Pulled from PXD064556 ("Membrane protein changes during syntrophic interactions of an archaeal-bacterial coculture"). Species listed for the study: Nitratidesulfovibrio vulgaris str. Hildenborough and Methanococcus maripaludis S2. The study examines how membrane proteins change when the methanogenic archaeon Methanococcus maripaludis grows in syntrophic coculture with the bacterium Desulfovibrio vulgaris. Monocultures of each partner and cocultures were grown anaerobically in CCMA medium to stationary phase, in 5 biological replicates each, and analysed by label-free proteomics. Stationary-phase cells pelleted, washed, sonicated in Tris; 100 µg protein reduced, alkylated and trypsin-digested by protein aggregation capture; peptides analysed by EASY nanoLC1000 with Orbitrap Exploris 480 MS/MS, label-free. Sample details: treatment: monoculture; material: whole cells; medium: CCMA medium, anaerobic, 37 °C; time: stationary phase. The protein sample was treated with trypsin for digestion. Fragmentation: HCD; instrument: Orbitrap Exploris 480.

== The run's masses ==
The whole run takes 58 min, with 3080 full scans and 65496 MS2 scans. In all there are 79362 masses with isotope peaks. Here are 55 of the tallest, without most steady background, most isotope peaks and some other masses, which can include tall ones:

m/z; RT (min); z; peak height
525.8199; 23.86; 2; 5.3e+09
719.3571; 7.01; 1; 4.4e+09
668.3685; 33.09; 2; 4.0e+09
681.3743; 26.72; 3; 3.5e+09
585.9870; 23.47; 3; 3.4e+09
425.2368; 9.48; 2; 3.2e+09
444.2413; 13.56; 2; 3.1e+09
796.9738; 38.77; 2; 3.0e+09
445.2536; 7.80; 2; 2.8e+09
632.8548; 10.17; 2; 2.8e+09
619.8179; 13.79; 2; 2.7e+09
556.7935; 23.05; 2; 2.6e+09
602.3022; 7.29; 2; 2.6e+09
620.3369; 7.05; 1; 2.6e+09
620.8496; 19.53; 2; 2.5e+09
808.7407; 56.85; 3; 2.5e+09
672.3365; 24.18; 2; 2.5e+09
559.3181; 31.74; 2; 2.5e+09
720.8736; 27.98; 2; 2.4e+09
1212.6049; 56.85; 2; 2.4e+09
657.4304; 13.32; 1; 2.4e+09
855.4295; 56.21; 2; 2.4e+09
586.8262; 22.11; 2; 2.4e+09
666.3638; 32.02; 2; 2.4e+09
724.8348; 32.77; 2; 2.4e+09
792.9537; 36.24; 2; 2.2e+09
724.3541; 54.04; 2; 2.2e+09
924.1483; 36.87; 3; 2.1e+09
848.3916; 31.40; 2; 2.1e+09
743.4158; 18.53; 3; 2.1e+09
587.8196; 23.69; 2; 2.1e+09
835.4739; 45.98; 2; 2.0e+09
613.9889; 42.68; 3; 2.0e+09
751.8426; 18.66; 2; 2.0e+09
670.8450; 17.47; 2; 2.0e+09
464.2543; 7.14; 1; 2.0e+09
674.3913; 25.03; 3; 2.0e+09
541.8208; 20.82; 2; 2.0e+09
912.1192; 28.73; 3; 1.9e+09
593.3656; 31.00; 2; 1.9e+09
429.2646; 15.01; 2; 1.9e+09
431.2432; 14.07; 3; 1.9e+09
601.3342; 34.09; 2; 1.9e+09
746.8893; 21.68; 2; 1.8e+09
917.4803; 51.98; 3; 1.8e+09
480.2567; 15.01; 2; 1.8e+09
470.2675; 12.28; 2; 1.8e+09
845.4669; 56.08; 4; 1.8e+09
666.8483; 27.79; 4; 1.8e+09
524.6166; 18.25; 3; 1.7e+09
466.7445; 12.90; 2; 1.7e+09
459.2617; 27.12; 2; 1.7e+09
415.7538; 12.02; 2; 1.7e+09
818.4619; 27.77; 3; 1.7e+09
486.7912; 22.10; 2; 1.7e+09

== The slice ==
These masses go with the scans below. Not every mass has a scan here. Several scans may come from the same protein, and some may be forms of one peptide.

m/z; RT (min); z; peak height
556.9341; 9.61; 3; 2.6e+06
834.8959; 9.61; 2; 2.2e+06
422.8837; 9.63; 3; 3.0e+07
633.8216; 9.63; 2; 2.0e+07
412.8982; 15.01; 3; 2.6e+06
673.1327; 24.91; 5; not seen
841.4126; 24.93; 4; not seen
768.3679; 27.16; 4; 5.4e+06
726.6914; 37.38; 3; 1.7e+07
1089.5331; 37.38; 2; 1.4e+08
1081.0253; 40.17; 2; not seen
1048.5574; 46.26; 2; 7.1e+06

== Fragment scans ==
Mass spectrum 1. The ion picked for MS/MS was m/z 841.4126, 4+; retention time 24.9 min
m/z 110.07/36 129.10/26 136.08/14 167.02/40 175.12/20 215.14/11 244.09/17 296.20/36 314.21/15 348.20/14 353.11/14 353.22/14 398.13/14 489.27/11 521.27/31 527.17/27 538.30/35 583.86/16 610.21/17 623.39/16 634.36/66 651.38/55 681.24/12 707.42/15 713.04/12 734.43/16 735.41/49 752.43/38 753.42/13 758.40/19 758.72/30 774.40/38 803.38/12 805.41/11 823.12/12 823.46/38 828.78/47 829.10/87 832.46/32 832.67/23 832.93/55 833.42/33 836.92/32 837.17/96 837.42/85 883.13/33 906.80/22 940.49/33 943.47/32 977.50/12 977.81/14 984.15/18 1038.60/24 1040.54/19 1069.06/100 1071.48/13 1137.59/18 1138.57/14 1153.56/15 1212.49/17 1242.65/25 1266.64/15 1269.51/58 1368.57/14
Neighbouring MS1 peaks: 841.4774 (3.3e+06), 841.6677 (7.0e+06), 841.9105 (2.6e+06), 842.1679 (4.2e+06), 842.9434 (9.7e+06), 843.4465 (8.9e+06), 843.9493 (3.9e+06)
Identified fragments: {"1069.06": "y18^2+", "837.17": "precursor-NH3^4+", "837.42": "precursor-NH3^4+ isotope", "828.78": "y21^3+", "110.07": "imm. H", "940.49": "y24^3+", "883.13": "y22^3+", "836.92": "precursor-H2O^4+", "758.72": "y19^3+", "527.17": "b5-NH3", "129.10": "y1-H2O", "1242.65": "y21^2+", "906.80": "y23^3+", "1040.54": "y27^3+", "1137.59": "y19^2+", "244.09": "b2", "1266.64": "y10", "1153.56": "y9", "707.42": "y5", "136.08": "imm. Y", "398.13": "b4-NH3", "348.20": "int(PIH)", "1071.48": "b10-H2O", "713.04": "y18^3+", "805.41": "y6-NH3"}
Best hit: QDGNETAYPIHPSNVMITKLDESDEKRFK (confidence 90%)

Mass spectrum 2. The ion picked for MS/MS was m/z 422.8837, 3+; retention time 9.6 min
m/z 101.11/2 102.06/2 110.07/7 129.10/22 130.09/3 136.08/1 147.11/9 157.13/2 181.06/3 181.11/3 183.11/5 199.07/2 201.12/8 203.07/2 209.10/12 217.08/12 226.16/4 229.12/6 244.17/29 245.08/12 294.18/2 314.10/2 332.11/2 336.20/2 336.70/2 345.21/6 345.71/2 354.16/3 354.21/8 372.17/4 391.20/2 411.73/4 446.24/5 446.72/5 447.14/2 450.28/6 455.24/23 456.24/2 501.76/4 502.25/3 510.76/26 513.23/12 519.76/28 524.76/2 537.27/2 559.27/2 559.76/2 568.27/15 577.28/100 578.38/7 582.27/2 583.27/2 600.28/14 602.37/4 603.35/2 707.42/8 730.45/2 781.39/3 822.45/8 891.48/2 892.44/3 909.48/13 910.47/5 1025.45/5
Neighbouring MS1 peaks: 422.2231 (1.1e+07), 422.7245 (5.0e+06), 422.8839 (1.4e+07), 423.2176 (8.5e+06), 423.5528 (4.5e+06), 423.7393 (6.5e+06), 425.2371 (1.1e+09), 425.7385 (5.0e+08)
Identified fragments: {"577.28": "y9^2+", "519.76": "y8^2+", "510.76": "y8-H2O^2+", "455.24": "y7^2+", "129.10": "y1-H2O", "568.27": "y9-H2O^2+", "909.48": "y7", "217.08": "int(ES)", "245.08": "int(DE)", "147.11": "y1", "707.42": "y5", "354.21": "y5^2+", "201.12": "a2", "822.45": "y6", "578.38": "y4", "345.21": "y5-H2O^2+", "229.12": "b2", "450.28": "y3", "446.24": "y7-H2O^2+", "411.73": "y6^2+", "130.09": "y1-NH3", "332.11": "int(DES)", "102.06": "imm. E", "199.07": "int(ES-H2O)", "101.11": "imm. K", "294.18": "y2", "447.14": "int(DESD)", "203.07": "int(SD)", "314.10": "int(DES-H2O)"}
Best hit: LDESDEKRFK (confidence 99%)

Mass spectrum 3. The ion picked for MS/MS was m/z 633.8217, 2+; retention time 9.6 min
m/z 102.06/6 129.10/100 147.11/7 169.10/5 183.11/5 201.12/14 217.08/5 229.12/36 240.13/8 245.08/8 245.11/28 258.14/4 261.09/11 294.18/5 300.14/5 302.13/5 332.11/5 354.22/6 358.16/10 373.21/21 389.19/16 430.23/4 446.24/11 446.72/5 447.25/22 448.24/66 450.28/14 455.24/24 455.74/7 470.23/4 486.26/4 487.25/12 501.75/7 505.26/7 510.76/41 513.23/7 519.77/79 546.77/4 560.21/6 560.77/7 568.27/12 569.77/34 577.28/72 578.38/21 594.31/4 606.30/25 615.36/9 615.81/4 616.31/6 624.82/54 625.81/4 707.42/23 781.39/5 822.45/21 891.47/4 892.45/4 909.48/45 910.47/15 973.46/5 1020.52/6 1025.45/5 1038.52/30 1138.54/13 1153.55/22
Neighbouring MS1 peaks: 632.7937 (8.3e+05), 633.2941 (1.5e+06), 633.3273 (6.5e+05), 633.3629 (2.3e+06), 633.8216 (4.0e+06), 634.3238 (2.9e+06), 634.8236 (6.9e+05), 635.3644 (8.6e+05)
The same neutral mass as scan 2, at another charge and at about the same time. Recurring here: that scan's y4, y5, y5^2+, y6, y7, y7^2+, y8^2+ and y9^2+.
Identified fragments: {"129.10": "y1-H2O", "519.77": "y8^2+", "577.28": "y9^2+", "624.82": "precursor-H2O^2+", "909.48": "y7", "510.76": "y8-H2O^2+", "229.12": "b2", "1038.52": "y8", "455.24": "y7^2+", "707.42": "y5", "1153.55": "y9", "822.45": "y6", "578.38": "y4", "201.12": "a2", "450.28": "y3", "568.27": "y9-H2O^2+", "446.24": "y7-H2O^2+", "358.16": "b3", "240.13": "int(EK-H2O)", "245.08": "int(DE)", "560.77": "b9^2+", "147.11": "y1", "102.06": "imm. E", "1020.52": "y8-H2O", "354.22": "y5^2+", "294.18": "y2", "973.46": "b8", "217.08": "int(ES)", "332.11": "int(DES)", "892.45": "y7-NH3", "891.47": "y7-H2O", "258.14": "int(EK)"}
Best hit: LDESDEKRFK (confidence 99%)

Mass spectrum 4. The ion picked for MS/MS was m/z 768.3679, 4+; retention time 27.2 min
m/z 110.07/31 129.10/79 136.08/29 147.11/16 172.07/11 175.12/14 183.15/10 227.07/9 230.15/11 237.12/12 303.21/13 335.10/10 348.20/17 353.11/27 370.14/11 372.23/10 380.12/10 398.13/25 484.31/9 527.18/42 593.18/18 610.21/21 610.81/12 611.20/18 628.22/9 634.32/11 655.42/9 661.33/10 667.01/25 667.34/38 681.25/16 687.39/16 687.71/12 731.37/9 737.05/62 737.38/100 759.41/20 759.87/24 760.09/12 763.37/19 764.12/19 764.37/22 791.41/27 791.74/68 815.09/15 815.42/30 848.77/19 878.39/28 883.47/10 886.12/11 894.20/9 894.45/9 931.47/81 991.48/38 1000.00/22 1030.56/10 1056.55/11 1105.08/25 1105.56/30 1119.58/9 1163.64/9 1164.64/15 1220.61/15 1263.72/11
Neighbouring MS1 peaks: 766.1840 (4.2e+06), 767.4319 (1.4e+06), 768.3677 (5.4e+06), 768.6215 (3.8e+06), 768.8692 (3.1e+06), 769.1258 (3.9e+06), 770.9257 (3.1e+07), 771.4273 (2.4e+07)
Identified fragments: {"737.38": "y19^3+ isotope", "931.47": "y16^2+", "791.74": "y20^3+ isotope", "737.05": "y19^3+", "527.18": "b5", "991.48": "y8", "667.34": "y17^3+ isotope", "110.07": "imm. H", "136.08": "imm. Y", "878.39": "y7", "791.41": "y20^3+", "667.01": "y17^3+", "1105.08": "y19^2+", "398.13": "b4", "1000.00": "y17^2+", "764.37": "precursor-NH3^4+ isotope", "610.21": "b6-H2O", "848.77": "y22^3+", "763.37": "y6", "764.12": "precursor-NH3^4+", "611.20": "b6-NH3", "348.20": "int(PIH)", "681.25": "b7-H2O", "815.09": "y21^3+", "1220.61": "y10", "175.12": "y1", "303.21": "y2", "610.81": "y10^2+", "634.32": "y5", "172.07": "int(GN)", "370.14": "a4", "1056.55": "y18^2+", "230.15": "int(TK)", "380.12": "b4-H2O", "1119.58": "y9", "628.22": "b6", "227.07": "b2"}
Best hit: [Gln->pyro-Glu]-QDGNETAYPIHPSNVMITKLDESDEKR (confidence 99%)

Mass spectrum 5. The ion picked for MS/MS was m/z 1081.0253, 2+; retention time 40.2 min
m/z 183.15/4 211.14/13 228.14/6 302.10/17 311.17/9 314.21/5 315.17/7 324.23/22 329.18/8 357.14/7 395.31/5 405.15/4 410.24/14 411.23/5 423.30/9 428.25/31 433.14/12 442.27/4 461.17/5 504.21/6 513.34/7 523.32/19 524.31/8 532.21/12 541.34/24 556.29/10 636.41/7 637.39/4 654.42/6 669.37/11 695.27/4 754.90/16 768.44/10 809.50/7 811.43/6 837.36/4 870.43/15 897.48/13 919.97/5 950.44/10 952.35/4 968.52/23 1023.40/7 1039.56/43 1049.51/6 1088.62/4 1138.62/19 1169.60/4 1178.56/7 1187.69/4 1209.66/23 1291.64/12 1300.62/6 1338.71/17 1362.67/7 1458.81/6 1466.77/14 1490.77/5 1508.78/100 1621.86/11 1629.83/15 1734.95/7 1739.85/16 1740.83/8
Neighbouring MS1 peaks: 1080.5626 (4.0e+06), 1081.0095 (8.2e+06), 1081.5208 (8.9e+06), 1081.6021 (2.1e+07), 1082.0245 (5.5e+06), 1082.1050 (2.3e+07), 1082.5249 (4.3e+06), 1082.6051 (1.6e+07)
Identified fragments: {"1039.56": "y10", "968.52": "y9", "1209.66": "y12", "1138.62": "y11", "302.10": "b3", "1338.71": "y13", "1629.83": "y15", "1466.77": "y14", "897.48": "y8", "433.14": "b4", "532.21": "b5", "669.37": "y6", "556.29": "y5", "768.44": "y7", "1023.40": "b9", "504.21": "a5", "461.17": "int(DDMV)", "405.15": "a4", "695.27": "b6"}
Best hit: ADDMVYQEAVAAEVIQVN[Ammonia-loss]GR (confidence 50%); else ADDMVYQEAVAAEVIQ[Ammonia-loss]VNGR (confidence 20%)
The doubt is over which residue is modified.

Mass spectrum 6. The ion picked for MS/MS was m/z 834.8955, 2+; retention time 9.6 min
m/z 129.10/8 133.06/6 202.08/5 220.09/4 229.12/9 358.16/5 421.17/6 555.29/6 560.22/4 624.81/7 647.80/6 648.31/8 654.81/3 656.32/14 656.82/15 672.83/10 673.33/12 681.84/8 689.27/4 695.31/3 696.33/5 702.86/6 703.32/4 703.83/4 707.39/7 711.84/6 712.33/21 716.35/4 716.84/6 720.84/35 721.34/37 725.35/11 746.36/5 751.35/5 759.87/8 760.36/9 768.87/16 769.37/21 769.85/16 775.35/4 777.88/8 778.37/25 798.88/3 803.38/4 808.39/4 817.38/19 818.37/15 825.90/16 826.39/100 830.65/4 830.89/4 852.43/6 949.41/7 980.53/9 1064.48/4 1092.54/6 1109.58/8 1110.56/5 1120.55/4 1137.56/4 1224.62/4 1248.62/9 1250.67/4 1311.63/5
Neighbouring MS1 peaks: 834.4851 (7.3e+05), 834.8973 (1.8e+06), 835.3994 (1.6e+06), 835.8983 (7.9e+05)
Against scan 2, the neutral mass is about 402.15 Da heavier. Shared peaks include scan 2's b2. Shifted by that mass, divided by the ion's charge: that scan's y2 to 696.33 (y6 here), y3 to 852.43 (y7 here), y4 to 980.53 (y8 here), y5 to 1109.58 (y9 here), y5^2+ to 555.29 (y9^2+ here).
Identified fragments: {"826.39": "precursor-NH3^2+", "721.34": "y12^2+ isotope", "720.84": "y12^2+", "778.37": "y13^2+", "712.33": "y12-NH3^2+", "769.37": "b13^2+ isotope", "825.90": "precursor-H2O^2+", "769.85": "y13-NH3^2+", "768.87": "b13^2+", "656.82": "y11^2+ isotope", "656.32": "y11^2+", "673.33": "b11-NH3^2+", "725.35": "b12^2+", "672.83": "b11-H2O^2+", "980.53": "y8", "229.12": "b2", "1248.62": "b10", "760.36": "b13-NH3^2+", "1109.58": "y9", "759.87": "b13-H2O^2+", "648.31": "y11-NH3^2+ isotope", "681.84": "b11^2+", "624.81": "b10^2+", "711.84": "y12-H2O^2+", "133.06": "y1", "647.80": "y11-NH3^2+", "852.43": "y7", "555.29": "y9^2+", "421.17": "y4", "1092.54": "y9-NH3", "716.84": "b12-NH3^2+", "358.16": "b3", "1311.63": "y11", "696.33": "y6", "202.08": "y2-H2O", "220.09": "y2", "716.35": "b12-H2O^2+", "560.22": "b5", "1224.62": "y10", "689.27": "b6"}
Best hit: LDESDEKRFKNSSN (confidence 99%)

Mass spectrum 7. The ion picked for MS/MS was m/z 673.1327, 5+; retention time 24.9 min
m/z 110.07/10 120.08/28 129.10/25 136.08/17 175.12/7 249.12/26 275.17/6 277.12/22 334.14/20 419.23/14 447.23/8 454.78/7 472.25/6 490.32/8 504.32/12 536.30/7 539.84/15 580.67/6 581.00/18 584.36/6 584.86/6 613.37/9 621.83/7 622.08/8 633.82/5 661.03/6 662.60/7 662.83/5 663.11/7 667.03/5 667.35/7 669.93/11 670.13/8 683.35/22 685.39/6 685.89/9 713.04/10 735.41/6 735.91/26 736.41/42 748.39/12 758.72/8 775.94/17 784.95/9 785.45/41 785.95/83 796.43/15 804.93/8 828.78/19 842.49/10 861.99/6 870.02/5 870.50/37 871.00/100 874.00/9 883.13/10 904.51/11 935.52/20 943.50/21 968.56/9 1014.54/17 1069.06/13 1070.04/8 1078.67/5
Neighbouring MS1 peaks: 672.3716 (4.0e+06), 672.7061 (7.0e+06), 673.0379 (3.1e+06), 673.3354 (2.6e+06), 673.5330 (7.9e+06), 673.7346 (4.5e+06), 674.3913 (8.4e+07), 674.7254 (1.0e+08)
Identified fragments: {"120.08": "imm. F", "129.10": "y1-H2O", "136.08": "imm. Y", "796.43": "y13-NH3^2+", "748.39": "y12^2+", "110.07": "imm. H", "804.93": "y13^2+", "633.82": "y10^2+"}
Best hit: [Gln->pyro-Glu]-QDGNETAYPIHPSNVM[Oxidation]ITKLDESDEKRFK (confidence 60%)

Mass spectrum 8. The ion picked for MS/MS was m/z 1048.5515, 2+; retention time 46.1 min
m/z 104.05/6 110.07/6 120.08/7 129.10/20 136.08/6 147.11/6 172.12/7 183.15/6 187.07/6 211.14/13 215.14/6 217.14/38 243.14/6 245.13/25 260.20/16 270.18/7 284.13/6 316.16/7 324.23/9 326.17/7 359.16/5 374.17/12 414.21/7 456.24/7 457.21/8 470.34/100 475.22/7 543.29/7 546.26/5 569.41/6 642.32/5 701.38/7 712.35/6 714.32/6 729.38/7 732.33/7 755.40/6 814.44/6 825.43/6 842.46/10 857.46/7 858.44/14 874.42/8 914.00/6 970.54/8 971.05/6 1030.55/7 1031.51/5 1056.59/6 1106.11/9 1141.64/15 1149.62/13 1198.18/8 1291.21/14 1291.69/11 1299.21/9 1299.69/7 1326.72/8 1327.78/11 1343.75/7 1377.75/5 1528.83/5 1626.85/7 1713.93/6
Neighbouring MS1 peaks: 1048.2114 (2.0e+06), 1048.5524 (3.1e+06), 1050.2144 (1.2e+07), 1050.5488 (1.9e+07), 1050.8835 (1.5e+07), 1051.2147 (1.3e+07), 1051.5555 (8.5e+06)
Identified fragments: none
Best hit: unidentified

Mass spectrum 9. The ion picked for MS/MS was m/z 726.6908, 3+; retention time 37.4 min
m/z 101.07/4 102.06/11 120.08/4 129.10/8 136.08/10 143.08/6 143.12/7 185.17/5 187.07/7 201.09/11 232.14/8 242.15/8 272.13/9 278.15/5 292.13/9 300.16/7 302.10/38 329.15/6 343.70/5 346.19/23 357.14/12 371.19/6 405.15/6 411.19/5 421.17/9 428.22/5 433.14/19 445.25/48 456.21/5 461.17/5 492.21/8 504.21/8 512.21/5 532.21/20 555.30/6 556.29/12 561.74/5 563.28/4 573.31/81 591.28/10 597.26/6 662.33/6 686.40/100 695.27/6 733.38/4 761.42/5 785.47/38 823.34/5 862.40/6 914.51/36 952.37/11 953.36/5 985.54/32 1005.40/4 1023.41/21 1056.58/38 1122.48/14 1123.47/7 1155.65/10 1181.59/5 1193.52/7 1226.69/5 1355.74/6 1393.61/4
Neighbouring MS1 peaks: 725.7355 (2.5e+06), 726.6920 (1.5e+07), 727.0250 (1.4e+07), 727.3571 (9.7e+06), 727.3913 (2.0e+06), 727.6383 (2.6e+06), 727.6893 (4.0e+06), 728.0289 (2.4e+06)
Identified fragments: {"686.40": "y6", "573.31": "y5", "445.25": "y4", "785.47": "y7", "302.10": "b3", "1056.58": "y10", "914.51": "y8", "985.54": "y9", "346.19": "y3", "1023.41": "b9", "532.21": "b5", "433.14": "b4", "1122.48": "b10", "556.29": "y5-NH3", "952.37": "b8", "102.06": "imm. E", "201.09": "int(EA)", "1155.65": "y11", "136.08": "imm. Y", "292.13": "int(YQ)", "421.17": "int(YQE)", "272.13": "int(AAE)", "242.15": "int(IQ)", "504.21": "a5", "492.21": "int(YQEA)", "232.14": "y2", "187.07": "b2", "1193.52": "b11", "300.16": "int(EAV)", "371.19": "int(EAVA)", "143.08": "int(AA)", "405.15": "a4", "1355.74": "y13", "695.27": "b6", "1226.69": "y12", "823.34": "b7", "461.17": "int(DDMV)", "343.70": "y6^2+", "101.07": "imm. Q", "1393.61": "b13", "1005.40": "b9-H2O"}
Best hit: ADDMVYQEAVAAEVIQVNGR (confidence 99%)

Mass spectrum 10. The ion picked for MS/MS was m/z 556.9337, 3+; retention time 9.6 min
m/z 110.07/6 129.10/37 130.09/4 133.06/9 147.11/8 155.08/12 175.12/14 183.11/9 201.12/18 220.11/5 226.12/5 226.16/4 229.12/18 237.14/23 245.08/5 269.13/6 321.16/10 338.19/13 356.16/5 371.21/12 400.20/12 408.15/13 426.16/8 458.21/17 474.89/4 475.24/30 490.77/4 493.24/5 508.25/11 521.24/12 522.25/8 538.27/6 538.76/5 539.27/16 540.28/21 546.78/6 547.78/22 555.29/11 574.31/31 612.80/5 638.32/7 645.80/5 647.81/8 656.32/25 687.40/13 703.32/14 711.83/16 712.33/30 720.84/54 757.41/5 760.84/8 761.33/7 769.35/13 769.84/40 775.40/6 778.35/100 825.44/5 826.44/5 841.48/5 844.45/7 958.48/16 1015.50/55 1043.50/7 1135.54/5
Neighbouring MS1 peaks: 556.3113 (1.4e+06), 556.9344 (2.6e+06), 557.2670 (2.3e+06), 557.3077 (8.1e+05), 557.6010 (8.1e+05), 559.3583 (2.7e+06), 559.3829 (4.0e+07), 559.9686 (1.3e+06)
Same neutral mass as scan 6, in a different charge state and at about the same time. The peaks in common include that scan's b2, y1, y9^2+, y11^2+, y12^2+ and y13^2+.
Identified fragments: {"778.35": "y13^2+", "720.84": "y12^2+", "769.84": "y13-NH3^2+", "712.33": "y12-NH3^2+", "656.32": "y11^2+", "229.12": "b2", "201.12": "a2", "711.83": "y12-H2O^2+", "769.35": "y13-H2O^2+", "555.29": "y9^2+", "133.06": "y1", "647.81": "y11-NH3^2+", "546.78": "y9-NH3^2+", "612.80": "y10^2+", "490.77": "y8^2+"}
Best hit: LDESDEKRFKNSSN (confidence 99%)

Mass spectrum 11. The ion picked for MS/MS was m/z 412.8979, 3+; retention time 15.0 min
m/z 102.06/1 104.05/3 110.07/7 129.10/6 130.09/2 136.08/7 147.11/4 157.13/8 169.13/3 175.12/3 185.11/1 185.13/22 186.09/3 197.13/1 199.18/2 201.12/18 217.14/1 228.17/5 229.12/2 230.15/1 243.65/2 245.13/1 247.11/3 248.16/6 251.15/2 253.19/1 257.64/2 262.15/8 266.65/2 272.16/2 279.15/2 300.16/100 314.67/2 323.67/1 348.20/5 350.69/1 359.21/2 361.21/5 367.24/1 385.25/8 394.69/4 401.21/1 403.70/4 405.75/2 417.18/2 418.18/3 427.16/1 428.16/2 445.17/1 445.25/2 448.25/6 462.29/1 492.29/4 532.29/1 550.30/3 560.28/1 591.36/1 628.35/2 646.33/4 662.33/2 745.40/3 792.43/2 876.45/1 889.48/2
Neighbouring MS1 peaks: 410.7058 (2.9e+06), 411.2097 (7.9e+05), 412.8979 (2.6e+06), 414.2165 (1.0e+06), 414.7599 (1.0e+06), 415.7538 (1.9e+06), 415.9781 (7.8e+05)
Identified fragments: {"110.07": "imm. H", "129.10": "y1-H2O", "248.16": "y2", "348.20": "b3", "492.29": "y4", "646.33": "b6", "147.11": "y1", "104.05": "imm. M", "745.40": "b7", "257.64": "b5-H2O^2+", "130.09": "y1-NH3", "889.48": "y8", "792.43": "y7", "266.65": "b5^2+", "314.67": "b6-H2O^2+", "445.25": "y8^2+", "876.45": "b8", "323.67": "b6^2+", "230.15": "y2-H2O", "591.36": "y5", "532.29": "b5"}
Best hit: PIHPSNVMITK (confidence 99%)

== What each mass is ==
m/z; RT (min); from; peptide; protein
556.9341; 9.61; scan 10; LDESDEKRFKNSSN; rpl24
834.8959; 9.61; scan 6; LDESDEKRFKNSSN; rpl24
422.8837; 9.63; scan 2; LDESDEKRFK; rpl24
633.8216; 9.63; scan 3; LDESDEKRFK; rpl24
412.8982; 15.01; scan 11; PIHPSNVMITK; rpl24
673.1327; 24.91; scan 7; [Gln->pyro-Glu]-QDGNETAYPIHPSNVM[Oxidation]ITKLDESDEKRFK (uncertain); rpl24, if the peptide is right
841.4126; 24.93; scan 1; QDGNETAYPIHPSNVMITKLDESDEKRFK; rpl24
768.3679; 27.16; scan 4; [Gln->pyro-Glu]-QDGNETAYPIHPSNVMITKLDESDEKR; rpl24
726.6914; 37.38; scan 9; ADDMVYQEAVAAEVIQVNGR; rps28e
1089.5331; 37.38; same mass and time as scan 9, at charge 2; ADDMVYQEAVAAEVIQVNGR; rps28e
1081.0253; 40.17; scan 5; ADDMVYQEAVAAEVIQVN[Ammonia-loss]GR (uncertain); rps28e, if the peptide is right
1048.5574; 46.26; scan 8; no label; -

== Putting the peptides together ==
- Scans 1, 2, 3, 4, 6, 10 and 11: 5 peptides of Large ribosomal subunit protein uL24 (rpl24, Q6LXE2). These scans cover residues 87-119 of its 119 residues. Scan 7 may belong here too.